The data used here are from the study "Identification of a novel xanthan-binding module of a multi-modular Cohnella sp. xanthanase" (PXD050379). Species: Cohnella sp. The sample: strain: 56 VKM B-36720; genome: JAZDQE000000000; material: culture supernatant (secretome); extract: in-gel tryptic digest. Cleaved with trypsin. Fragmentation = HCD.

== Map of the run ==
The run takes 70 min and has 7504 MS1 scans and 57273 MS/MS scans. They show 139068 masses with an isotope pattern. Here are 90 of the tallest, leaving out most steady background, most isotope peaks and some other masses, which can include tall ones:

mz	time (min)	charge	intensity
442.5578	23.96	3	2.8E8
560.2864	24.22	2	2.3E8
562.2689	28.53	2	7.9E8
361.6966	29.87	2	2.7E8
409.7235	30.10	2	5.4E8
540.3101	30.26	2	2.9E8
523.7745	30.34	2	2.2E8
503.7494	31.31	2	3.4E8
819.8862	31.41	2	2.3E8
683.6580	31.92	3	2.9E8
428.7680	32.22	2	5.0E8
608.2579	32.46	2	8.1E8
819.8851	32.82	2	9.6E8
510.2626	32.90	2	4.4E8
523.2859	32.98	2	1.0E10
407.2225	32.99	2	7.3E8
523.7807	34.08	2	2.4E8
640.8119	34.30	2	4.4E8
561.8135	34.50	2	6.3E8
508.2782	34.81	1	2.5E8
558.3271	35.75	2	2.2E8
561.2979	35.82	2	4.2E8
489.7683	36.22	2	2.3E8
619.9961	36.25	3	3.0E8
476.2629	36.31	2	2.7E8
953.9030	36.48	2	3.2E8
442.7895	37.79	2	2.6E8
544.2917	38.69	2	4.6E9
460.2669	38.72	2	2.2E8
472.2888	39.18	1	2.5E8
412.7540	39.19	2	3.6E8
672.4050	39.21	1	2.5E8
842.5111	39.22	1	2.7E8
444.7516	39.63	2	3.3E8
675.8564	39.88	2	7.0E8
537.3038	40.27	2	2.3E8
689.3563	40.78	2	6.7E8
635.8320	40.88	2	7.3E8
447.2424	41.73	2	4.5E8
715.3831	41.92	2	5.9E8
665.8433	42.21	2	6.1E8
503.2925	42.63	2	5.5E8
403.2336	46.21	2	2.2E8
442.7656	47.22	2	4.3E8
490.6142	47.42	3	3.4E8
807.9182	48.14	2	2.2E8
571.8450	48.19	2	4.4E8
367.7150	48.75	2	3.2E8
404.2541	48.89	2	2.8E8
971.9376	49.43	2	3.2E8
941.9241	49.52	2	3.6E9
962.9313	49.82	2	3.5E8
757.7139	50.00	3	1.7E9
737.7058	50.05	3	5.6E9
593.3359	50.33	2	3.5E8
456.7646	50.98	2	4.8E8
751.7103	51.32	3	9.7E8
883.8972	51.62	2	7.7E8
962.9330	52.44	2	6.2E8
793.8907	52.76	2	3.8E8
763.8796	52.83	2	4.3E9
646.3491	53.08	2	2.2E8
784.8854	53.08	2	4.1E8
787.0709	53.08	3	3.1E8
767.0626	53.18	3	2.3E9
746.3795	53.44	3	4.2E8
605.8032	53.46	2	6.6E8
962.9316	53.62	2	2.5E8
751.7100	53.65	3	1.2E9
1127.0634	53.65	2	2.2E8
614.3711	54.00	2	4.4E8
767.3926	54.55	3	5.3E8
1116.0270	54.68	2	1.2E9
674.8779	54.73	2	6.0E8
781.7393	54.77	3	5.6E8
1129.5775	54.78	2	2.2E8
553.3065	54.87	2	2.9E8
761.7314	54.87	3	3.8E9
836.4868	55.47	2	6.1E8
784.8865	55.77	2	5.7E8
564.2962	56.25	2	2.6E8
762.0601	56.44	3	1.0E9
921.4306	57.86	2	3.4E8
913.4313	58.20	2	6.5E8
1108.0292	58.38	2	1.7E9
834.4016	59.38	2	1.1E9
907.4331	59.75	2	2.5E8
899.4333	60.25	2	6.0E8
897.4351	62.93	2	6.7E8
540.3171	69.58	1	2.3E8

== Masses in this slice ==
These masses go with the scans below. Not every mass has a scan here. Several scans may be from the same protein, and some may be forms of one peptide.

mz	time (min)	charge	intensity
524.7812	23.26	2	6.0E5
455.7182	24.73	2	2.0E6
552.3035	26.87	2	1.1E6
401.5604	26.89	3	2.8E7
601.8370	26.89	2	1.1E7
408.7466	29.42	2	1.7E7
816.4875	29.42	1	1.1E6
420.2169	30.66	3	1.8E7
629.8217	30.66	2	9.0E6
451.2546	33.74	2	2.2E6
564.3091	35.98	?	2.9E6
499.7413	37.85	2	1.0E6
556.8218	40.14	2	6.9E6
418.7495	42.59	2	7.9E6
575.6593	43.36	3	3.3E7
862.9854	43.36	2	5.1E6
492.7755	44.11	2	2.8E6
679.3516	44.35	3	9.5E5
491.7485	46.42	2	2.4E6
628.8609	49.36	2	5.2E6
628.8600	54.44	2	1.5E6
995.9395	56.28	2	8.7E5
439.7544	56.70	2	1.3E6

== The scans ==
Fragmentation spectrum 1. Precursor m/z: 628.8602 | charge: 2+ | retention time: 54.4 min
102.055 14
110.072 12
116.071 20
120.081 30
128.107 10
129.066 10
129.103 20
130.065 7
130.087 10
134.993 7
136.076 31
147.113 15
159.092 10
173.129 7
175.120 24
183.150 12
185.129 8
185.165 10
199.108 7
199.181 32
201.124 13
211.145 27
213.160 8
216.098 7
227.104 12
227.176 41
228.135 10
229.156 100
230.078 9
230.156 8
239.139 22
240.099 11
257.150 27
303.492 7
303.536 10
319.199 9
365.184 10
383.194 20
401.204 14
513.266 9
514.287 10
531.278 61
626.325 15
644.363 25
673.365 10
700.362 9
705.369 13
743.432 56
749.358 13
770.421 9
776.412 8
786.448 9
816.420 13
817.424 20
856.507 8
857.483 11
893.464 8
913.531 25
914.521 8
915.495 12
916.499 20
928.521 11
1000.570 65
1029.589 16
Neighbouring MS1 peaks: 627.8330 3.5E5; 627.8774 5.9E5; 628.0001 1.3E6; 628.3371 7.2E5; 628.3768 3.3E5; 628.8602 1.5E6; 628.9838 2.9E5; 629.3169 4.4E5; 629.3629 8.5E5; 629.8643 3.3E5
Possible sequences:
1) [Acetyl]-TLSGIVLPDTAK (confidence 0.85)
Peak identities:
ion	m/z
a1	116.071
y1-H2O	129.103
y1-NH3	130.087
y1	147.113
int. LP-CO	183.150
int. IV-CO	185.165
y2-NH3	201.124
int. LP	211.145
int. IV	213.160
a2	229.156
b2-H2O	239.139
b2	257.150
y3	319.199
b4-H2O	383.194
b4	401.204
y5-H2O	513.266
b5	514.287
y5	531.278
y6	644.363
y7	743.432
y9	913.531
y10	1000.570

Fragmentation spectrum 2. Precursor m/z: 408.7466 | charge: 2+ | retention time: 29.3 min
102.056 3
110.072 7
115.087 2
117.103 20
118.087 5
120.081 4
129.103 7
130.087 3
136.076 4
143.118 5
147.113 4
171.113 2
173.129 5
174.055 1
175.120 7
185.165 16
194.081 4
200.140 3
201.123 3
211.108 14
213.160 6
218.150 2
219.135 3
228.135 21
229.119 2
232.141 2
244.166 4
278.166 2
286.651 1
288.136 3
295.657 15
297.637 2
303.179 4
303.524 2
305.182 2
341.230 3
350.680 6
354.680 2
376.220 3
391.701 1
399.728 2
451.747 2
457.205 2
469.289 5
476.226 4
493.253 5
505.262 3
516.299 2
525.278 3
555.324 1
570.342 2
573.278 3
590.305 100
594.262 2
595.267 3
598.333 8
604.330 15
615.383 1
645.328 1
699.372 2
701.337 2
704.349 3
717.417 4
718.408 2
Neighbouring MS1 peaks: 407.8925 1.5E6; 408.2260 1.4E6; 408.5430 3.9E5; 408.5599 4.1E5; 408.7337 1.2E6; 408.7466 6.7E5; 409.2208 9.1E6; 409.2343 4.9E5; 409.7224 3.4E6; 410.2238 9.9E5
Possible sequences:
1) VLVEASAK (confidence 0.98)
Peak identities:
ion	m/z
E immonium	102.056
y1-H2O	129.103
y1-NH3	130.087
y1	147.113
a2	185.165
y2-H2O	200.140
y2-NH3	201.123
b2	213.160
y2	218.150
y3	305.182
y4	376.220
y5	505.262
y6	604.330
y7	717.417

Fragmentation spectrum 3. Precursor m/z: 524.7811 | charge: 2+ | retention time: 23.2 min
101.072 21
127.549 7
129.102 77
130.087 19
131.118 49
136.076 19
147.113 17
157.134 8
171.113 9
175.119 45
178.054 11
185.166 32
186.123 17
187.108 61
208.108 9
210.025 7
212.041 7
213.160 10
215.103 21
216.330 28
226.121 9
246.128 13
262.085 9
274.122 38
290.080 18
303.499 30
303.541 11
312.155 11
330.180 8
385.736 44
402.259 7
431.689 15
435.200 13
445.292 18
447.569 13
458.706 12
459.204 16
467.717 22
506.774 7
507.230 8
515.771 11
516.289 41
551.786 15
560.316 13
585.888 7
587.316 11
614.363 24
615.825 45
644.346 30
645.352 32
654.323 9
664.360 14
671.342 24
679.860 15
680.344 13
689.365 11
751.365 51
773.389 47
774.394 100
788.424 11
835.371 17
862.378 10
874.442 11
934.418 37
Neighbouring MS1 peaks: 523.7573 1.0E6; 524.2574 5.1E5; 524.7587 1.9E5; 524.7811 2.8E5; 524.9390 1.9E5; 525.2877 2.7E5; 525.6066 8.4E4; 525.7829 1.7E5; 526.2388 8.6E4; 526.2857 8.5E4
Possible sequences: no reliable match

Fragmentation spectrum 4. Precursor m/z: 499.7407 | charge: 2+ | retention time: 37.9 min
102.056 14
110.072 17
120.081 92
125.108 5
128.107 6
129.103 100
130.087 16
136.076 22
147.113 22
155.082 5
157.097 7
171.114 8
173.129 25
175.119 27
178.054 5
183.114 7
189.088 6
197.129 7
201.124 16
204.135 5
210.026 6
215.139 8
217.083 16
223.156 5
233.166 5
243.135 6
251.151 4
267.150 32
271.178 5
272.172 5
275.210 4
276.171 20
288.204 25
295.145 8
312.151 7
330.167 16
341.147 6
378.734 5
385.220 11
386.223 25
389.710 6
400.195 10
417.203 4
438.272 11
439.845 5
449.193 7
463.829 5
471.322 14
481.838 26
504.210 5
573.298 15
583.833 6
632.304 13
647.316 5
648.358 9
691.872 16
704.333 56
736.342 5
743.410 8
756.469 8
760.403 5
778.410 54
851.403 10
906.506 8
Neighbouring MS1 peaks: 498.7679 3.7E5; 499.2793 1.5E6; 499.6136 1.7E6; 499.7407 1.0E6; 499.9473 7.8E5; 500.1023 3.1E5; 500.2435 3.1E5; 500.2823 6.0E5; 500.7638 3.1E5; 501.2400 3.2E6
Possible sequences:
1) FFGSGDNVR (confidence 0.75)
Peak identities:
ion	m/z
F immonium	120.081
y1	175.119
a2	267.150
b2	295.145
y8-H2O 2+	417.203
y6	647.316
y7	704.333
y8	851.403

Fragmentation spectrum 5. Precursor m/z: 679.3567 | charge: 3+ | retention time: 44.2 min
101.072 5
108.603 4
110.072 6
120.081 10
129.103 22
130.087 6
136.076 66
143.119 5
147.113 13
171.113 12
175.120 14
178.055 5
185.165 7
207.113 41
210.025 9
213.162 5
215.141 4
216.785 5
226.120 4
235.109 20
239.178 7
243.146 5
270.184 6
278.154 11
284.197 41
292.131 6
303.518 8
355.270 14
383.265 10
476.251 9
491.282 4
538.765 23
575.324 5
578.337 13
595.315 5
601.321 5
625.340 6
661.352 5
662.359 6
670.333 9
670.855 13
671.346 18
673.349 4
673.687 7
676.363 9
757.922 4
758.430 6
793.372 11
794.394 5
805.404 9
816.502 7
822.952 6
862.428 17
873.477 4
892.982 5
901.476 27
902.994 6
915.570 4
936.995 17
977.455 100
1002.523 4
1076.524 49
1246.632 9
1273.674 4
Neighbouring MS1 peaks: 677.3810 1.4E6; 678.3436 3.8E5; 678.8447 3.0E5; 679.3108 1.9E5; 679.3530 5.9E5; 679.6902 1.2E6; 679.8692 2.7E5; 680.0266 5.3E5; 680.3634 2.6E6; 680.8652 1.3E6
Possible sequences:
1) YAGTEIKYEGKEYLIMK (confidence 0.99)
Peak identities:
ion	m/z
y1-H2O	129.103
y1-NH3	130.087
Y immonium	136.076
y1	147.113
a2	207.113
b2	235.109
y2	278.154
b3	292.131
y8 2+	491.282
y15 3+	601.321
p-H2O 3+	673.349
p-NH3 3+	673.687
y12 2+	757.922
y12 2+ iso1	758.430
y15 2+	901.476
y16 2+	936.995

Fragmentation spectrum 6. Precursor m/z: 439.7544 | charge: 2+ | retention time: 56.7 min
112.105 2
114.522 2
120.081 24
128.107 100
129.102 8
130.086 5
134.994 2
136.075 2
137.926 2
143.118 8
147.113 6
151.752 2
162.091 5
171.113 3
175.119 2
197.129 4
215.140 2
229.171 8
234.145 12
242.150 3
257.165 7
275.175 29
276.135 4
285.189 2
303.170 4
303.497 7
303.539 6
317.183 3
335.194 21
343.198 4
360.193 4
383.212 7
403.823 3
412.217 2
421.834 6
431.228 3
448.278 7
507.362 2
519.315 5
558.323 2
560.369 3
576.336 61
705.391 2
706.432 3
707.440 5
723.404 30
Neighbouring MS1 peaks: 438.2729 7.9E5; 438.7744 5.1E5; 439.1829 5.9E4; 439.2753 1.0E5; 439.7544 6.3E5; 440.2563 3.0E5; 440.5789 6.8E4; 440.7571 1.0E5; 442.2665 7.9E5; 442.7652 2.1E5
Possible sequences:
1) [Acetyl]-LFGAITSK (confidence 0.80)
Peak identities:
ion	m/z
F immonium	120.081
a1	128.107
y1-H2O	129.102
y1-NH3	130.086
y1	147.113
int. IT-H2O	197.129
int. IT	215.140
y2	234.145
int. GAI	242.150
a2	275.175
int. FGA	276.135
b2	303.170
y3-H2O	317.183
y3	335.194
int. GAIT	343.198
b3	360.193
b4	431.228
y4	448.278
y5	519.315
y6-H2O	558.323
y6	576.336
y7-H2O	705.391
y7	723.404

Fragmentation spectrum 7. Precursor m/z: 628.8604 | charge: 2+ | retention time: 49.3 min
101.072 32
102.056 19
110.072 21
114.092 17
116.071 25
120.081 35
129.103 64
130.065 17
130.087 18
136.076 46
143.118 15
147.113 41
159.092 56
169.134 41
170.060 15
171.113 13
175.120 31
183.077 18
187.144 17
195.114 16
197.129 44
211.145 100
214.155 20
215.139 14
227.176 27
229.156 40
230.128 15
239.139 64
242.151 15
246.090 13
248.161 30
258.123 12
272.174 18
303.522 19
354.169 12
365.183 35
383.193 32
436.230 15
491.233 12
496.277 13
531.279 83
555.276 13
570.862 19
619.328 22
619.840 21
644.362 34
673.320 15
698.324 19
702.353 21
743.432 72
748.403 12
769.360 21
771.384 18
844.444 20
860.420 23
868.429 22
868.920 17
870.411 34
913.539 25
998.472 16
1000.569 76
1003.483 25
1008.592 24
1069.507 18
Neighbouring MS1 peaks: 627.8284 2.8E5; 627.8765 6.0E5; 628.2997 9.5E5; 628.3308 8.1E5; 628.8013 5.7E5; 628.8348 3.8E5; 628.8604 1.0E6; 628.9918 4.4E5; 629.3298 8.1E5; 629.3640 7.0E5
Same precursor as scan 1, but 5 min earlier. The peaks in common include scan 1's y1, y5, y6, y7, y9 and y10.
Possible sequences:
1) [Acetyl]-TLSGIVLPDTAK (confidence 0.85)
Peak identities:
ion	m/z
a1	116.071
y1-H2O	129.103
y1-NH3	130.087
y1	147.113
a2	229.156
b2-H2O	239.139
b4-H2O	383.193
b5-H2O	496.277
y5	531.279
y6	644.362
y7	743.432
y9	913.539
y10	1000.569

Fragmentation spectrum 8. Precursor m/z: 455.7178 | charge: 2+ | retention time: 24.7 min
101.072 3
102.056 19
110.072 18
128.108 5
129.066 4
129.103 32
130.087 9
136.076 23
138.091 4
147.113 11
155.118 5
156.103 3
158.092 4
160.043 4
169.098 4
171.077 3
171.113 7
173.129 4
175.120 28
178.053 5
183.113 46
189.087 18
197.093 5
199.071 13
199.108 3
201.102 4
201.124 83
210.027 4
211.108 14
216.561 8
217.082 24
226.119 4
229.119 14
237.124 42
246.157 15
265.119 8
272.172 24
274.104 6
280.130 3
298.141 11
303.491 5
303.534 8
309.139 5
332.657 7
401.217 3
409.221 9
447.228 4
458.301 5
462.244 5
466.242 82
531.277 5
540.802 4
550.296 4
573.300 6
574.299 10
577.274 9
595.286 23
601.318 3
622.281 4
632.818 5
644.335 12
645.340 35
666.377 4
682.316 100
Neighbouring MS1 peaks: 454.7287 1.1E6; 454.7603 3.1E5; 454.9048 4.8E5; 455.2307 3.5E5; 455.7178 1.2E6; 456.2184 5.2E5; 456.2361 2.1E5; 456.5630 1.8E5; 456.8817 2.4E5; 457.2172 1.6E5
Possible sequences:
1) EVSEGYAR (confidence 0.99)
Peak identities:
ion	m/z
a1	102.056
Y immonium	136.076
y1-NH3	158.092
y1	175.120
int. SE-CO	189.087
int. SE-H2O	199.071
a2	201.124
b2-H2O	211.108
int. SE	217.082
b2	229.119
y2	246.157
int. SEG	274.104
y6-H2O 2+	332.657
y3	409.221
y4	466.242
y5-H2O	577.274
y5	595.286
y6	682.316

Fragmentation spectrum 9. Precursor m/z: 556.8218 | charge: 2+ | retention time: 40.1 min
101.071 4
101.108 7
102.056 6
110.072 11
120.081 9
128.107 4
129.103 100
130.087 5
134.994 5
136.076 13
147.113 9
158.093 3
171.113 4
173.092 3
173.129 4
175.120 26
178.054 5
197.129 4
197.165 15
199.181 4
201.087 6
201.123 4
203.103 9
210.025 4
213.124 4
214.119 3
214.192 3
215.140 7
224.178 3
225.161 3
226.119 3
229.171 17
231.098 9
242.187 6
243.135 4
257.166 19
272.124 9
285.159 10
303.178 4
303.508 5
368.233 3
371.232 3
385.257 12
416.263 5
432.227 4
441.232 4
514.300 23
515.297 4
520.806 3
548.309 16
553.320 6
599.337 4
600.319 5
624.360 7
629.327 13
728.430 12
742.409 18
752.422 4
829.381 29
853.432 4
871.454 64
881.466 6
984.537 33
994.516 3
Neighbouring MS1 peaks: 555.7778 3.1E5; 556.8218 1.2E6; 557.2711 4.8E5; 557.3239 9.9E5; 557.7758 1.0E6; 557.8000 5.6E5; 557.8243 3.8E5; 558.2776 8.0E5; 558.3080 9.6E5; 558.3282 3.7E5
Possible sequences:
1) KIELDEPIR (confidence 0.99)
Peak identities:
ion	m/z
a1	101.108
E immonium	102.056
y1-NH3	158.093
y1	175.120
a2	214.192
b2-H2O	224.178
b2-NH3	225.161
b2	242.187
y3-NH3	368.233
b3	371.232
y3	385.257
y4	514.300
p-NH3 2+	548.309
b5	599.337
y5	629.327
y6	742.409
y7	871.454
y8	984.537

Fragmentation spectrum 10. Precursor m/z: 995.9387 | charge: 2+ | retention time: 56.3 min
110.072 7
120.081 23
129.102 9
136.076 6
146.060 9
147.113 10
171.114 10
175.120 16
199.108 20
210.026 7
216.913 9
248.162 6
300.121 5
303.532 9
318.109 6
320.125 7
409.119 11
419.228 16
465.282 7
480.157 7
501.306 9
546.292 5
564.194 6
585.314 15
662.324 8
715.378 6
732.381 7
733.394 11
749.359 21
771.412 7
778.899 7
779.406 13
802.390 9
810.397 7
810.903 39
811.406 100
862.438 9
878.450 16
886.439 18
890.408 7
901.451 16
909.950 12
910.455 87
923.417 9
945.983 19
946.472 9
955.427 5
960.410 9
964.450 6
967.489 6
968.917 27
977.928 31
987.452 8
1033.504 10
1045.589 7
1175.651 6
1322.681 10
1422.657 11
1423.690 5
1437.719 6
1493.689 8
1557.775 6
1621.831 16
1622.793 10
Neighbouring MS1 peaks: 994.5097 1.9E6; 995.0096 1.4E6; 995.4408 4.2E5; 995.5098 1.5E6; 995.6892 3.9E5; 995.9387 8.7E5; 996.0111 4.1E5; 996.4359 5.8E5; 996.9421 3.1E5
Possible sequences: none found

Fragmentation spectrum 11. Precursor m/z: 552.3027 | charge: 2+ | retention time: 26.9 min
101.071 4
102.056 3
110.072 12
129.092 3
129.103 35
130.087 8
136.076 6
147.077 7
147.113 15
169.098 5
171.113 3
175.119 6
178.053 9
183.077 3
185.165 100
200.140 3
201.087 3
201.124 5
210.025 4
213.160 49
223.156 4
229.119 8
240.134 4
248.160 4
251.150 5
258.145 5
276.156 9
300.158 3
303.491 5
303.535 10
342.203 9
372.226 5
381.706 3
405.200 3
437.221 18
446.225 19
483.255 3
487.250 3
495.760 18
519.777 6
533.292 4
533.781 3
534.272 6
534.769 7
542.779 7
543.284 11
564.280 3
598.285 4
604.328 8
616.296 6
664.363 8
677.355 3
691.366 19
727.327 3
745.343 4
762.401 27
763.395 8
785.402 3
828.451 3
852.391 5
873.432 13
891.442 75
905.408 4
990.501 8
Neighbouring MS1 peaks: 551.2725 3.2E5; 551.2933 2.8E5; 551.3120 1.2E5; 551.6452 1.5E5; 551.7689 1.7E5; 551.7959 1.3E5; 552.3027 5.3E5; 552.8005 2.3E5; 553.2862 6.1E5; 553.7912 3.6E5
Possible sequences:
1) LVEASAKEEK (confidence 0.99)
Peak identities:
ion	m/z
E immonium	102.056
y1-H2O	129.103
y1-NH3	130.087
y1	147.113
int. EA-H2O	183.077
a2	185.165
int. AK	200.140
int. EA	201.087
int. VE-CO	201.124
b2	213.160
int. VE	229.119
y2-H2O	258.145
y2	276.156
int. VEA	300.158
b3	342.203
y7 2+	381.706
y3	405.200
y8-H2O 2+	437.221
y8 2+	446.225
y9-NH3 2+	487.250
y9 2+	495.760
y4	533.292
y5	604.328
y6	691.366
y7	762.401
b8	828.451
y8-H2O	873.432
y8	891.442

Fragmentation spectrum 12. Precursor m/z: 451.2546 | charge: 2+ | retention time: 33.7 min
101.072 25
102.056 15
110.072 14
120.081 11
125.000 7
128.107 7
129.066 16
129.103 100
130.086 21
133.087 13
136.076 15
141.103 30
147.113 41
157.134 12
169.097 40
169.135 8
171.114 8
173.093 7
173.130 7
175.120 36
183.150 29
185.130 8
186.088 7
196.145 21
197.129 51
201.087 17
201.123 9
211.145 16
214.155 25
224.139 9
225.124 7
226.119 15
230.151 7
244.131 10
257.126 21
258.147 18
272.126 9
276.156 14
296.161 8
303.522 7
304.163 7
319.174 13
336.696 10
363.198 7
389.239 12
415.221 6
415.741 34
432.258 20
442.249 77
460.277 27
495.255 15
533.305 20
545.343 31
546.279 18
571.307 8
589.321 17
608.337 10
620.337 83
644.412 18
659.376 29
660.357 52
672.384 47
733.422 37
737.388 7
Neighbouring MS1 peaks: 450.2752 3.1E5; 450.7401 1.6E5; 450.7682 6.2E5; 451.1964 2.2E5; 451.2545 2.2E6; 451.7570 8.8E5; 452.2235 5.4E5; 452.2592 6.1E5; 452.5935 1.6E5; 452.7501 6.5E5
Possible sequences:
1) QIAEALEK (confidence 0.99)
Peak identities:
ion	m/z
a1	101.072
E immonium	102.056
y1-H2O	129.103
y1-NH3	130.086
y1	147.113
a2	214.155
b2-H2O	224.139
b2-NH3	225.124
y2-H2O	258.147
int. AEA	272.126
y2	276.156
b3-NH3	296.161
y3	389.239
p-H2O 2+	442.249
y4	460.277
b5-H2O	495.255
y5-H2O	571.307
y5	589.321
b6-H2O	608.337
y6	660.357
b7-H2O	737.388

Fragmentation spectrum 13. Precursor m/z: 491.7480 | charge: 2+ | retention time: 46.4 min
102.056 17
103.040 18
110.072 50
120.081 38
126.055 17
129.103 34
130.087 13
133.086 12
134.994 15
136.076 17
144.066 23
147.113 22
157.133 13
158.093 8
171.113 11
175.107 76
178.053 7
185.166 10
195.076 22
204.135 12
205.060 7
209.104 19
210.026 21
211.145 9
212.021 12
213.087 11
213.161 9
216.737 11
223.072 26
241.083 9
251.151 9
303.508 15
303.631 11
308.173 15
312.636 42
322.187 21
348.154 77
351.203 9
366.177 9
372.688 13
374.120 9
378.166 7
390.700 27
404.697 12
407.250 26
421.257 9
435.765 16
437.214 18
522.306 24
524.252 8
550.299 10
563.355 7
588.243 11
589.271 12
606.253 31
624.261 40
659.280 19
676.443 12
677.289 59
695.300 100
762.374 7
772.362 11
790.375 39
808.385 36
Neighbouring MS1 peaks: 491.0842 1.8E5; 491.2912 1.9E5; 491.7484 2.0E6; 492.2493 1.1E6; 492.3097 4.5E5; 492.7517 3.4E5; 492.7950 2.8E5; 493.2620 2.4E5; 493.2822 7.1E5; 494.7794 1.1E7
Possible sequences:
1) [Acetyl]-ESDIHAIVG (confidence 0.65)
Peak identities:
ion	m/z
E immonium	102.056
H immonium	110.072
a1	144.066
y2	175.107
int. IV-CO	185.166
int. HA	209.104
int. IV	213.161
b2-H2O	241.083
int. IH	251.151
b5-H2O 2+	303.631
b5 2+	312.636
int. IHA	322.187
b6 2+	348.154
int. DIH	366.177
b3	374.120
b7 2+	404.697
int. HAIV	421.257
int. DIHA	437.214
b5-H2O	606.253
b5	624.261
b6-H2O	677.289
b6	695.300
b7-H2O	790.375
b7	808.385

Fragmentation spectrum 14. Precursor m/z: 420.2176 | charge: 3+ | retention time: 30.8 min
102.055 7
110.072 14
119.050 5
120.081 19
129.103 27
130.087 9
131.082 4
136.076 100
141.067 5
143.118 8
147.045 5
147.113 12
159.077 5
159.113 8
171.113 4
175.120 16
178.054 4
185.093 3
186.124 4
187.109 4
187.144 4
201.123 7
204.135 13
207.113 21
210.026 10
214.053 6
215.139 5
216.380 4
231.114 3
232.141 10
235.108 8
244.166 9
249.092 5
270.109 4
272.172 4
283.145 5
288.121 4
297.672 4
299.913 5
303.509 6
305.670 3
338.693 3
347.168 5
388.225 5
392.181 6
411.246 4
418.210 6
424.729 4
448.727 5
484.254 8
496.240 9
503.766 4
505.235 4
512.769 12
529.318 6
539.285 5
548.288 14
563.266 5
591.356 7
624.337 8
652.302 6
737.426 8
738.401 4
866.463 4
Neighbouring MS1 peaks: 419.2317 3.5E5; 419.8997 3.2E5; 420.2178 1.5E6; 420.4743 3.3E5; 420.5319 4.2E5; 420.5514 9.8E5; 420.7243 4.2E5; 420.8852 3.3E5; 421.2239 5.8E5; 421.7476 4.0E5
Against scan 5, the neutral mass is about 777.42 Da lighter. The peaks in common include scan 5's b2 and y1. Moved by the same mass, divided by the ion's charge: that scan's y15 2+ to 512.769 (y9 2+ here), y16 2+ to 548.288 (y10 2+ here).
Possible sequences:
1) YAGTEIKYEGK (confidence 0.99)
Peak identities:
ion	m/z
E immonium	102.055
y1-H2O	129.103
y1-NH3	130.087
int. GT-CO	131.082
Y immonium	136.076
int. GT-H2O	141.067
y1	147.113
int. GT	159.077
y2-H2O	186.124
y2-NH3	187.109
y2	204.135
a2	207.113
b2	235.108
int. GTE-H2O	270.109
int. GTE	288.121
y7-H2O 2+	424.729
y8 2+	484.254
y4	496.240
y9-H2O 2+	503.766
y9 2+	512.769
y10-H2O 2+	539.285
y10 2+	548.288
y5	624.337
y6	737.426
y7	866.463

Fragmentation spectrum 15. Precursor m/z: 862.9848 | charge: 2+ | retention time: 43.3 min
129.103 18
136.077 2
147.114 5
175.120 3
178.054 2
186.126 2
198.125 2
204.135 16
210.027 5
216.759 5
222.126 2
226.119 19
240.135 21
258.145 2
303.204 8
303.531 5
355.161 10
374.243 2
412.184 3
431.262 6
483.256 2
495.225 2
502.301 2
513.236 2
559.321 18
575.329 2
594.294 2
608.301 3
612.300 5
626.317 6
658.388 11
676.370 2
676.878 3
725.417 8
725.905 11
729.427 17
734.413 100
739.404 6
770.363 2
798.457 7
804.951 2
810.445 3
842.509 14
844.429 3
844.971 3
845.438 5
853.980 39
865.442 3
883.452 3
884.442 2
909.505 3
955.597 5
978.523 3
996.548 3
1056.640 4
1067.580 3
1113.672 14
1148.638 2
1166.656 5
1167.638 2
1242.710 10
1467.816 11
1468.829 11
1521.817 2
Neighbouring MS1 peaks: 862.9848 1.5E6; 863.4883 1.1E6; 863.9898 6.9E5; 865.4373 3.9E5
Possible sequences:
1) EKPQEGTIIAVGAGAVGK (confidence 0.99)
Peak identities:
ion	m/z
y1-H2O	129.103
y1	147.114
y2-H2O	186.126
int. PQ-CO	198.125
y2	204.135
int. PQ	226.119
b2-H2O	240.135
b2	258.145
y3	303.204
int. PQE	355.161
y4	374.243
int. PQEG	412.184
y5	431.262
b4	483.256
y6	502.301
y7	559.321
b5-H2O	594.294
b5	612.300
int. PQEGTI	626.317
y8	658.388
b14 2+	676.370
y15-H2O 2+	676.878
y16-H2O 2+	725.417
y16-NH3 2+	725.905
y9	729.427
y16 2+	734.413
b7	770.363
y17 2+	798.457
y10	842.509
p-H2O 2+	853.980
b8-H2O	865.442
b8	883.452
y11	955.597
b9-H2O	978.523
b9	996.548
y12	1056.640
b10	1067.580
y13	1113.672
b11-H2O	1148.638
b11	1166.656
y14	1242.710
y16	1467.816
y16 iso1	1468.829
b16	1521.817

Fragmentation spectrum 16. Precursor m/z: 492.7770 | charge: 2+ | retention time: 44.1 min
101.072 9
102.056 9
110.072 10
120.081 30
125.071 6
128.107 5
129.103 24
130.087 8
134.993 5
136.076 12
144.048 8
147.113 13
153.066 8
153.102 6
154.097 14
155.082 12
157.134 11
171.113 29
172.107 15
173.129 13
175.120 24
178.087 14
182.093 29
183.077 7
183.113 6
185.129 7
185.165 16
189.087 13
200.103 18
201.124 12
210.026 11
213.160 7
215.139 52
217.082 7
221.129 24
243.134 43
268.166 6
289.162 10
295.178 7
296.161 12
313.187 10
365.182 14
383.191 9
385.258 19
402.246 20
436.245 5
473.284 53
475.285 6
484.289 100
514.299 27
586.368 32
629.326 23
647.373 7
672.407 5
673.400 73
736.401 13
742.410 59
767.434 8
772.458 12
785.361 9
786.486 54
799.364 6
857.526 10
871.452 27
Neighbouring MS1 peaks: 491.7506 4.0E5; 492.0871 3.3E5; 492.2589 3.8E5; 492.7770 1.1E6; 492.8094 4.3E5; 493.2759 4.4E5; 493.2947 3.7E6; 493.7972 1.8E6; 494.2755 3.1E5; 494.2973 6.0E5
Compared with scan 9, this peptide measures about 128.09 Da lighter. The peaks in common include scan 9's y1, y3, y4, y5, y6 and y7.
Possible sequences:
1) IELDEPIR (confidence 0.90)
Peak identities:
ion	m/z
E immonium	102.056
y1	175.120
a2	215.139
b2	243.134
y3	385.258
y4	514.299
y5	629.326
y6	742.410
y7	871.452

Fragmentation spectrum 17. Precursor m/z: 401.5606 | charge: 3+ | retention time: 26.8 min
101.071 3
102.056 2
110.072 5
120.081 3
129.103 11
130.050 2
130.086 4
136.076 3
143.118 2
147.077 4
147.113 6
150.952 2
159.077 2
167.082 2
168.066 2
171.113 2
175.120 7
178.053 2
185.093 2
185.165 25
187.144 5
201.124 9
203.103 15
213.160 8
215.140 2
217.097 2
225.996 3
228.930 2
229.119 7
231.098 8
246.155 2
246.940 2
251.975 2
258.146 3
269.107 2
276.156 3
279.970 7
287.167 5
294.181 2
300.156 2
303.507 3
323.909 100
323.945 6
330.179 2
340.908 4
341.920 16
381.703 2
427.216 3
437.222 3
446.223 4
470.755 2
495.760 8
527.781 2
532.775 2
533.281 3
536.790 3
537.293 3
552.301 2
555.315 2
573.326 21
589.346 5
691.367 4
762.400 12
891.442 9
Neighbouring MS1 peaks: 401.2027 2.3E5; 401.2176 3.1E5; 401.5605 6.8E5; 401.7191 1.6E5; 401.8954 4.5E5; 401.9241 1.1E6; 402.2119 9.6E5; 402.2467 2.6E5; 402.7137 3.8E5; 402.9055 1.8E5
Relative to scan 11, this peptide measures about 99.07 Da heavier. The two peak together, so the shorter may have broken off the longer in the ion source. Shared peaks include that scan's y1, y2, y6, y7, y7 2+, y8, y8 2+ and y9 2+.
Possible sequences:
1) VLVEASAKEEK (confidence 0.99)
Peak identities:
ion	m/z
E immonium	102.056
y1-H2O	129.103
y1-NH3	130.086
y1	147.113
a2	185.165
y3 2+	203.103
b2	213.160
y2-H2O	258.146
y2	276.156
int. VEA	300.156
y7 2+	381.703
y8-H2O 2+	437.222
y8 2+	446.223
y9 2+	495.760
y10 2+	552.301
y6	691.367
y7	762.400
y8	891.442

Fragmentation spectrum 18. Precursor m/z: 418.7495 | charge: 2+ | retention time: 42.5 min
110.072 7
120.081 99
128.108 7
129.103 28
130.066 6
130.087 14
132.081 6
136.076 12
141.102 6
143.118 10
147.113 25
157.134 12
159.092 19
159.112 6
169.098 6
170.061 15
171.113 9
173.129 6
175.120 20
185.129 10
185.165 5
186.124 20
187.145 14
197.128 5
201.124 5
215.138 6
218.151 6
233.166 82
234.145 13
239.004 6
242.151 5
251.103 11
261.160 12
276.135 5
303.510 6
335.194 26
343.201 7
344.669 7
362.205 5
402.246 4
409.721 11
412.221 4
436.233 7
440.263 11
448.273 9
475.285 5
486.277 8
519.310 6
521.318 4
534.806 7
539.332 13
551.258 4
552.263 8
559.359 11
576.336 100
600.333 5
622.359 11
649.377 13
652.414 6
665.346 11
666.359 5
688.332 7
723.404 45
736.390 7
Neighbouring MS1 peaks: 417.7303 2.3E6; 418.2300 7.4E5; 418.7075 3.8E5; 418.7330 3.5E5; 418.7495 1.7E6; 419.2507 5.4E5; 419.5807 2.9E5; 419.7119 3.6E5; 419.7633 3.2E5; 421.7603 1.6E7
Possible sequences:
1) LFGAITSK (confidence 0.99)
Peak identities:
ion	m/z
F immonium	120.081
y1-H2O	129.103
y1-NH3	130.087
y1	147.113
int. AI-CO	157.134
int. AI	185.129
int. IT-CO	187.145
int. IT-H2O	197.128
int. IT	215.138
a2	233.166
y2	234.145
int. GAI	242.151
b2	261.160
int. FGA	276.135
y3	335.194
int. GAIT	343.201
y7 2+	362.205
y4	448.273
y5	519.310
y6	576.336
y7	723.404

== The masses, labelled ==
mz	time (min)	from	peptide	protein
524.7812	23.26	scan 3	not assigned	-
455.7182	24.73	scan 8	EVSEGYAR	rplI
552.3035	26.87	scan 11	LVEASAKEEK	groES
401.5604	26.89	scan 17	VLVEASAKEEK	groES
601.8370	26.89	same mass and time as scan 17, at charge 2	VLVEASAKEEK	groES
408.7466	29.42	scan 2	VLVEASAK	groES
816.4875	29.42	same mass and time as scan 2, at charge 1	VLVEASAK	groES
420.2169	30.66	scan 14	YAGTEIKYEGK	groES
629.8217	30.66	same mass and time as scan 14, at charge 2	YAGTEIKYEGK	groES
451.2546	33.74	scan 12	QIAEALEK	rplI
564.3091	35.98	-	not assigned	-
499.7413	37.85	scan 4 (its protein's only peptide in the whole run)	FFGSGDNVR (uncertain)	Uncharacterized protein (A0A3D9JNS4), if the peptide is right (rests on one peptide)
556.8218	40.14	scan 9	KIELDEPIR	rplI
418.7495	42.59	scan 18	LFGAITSK	rplI
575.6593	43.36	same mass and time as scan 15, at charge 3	EKPQEGTIIAVGAGAVGK	groES
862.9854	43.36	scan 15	EKPQEGTIIAVGAGAVGK	groES
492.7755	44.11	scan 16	IELDEPIR	rplI
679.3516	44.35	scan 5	YAGTEIKYEGKEYLIMK	groES
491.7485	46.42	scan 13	[Acetyl]-ESDIHAIVG (uncertain)	groES, if the peptide is right
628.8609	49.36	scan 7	[Acetyl]-TLSGIVLPDTAK	groES
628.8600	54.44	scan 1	[Acetyl]-TLSGIVLPDTAK	groES
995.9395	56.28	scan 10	not assigned	-
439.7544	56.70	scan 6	[Acetyl]-LFGAITSK (uncertain)	rplI, if the peptide is right

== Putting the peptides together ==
- Scans 1, 2, 5, 7, 11, 14, 15 and 17: 7 peptides of Co-chaperonin GroES (groES, A0ABT6TBL6, Cohnella hashimotonis). These scans cover residues 9-49 and 69-85 of its 94 residues. Scan 13 may belong here too.
- Scans 8, 9, 12, 16 and 18: 5 peptides of Large ribosomal subunit protein bL9 (rplI, A0ABT6TRN1, Cohnella hashimotonis). These scans cover residues 20-27, 89-104 and 113-121 of its 147 residues. Scan 6 may belong here too.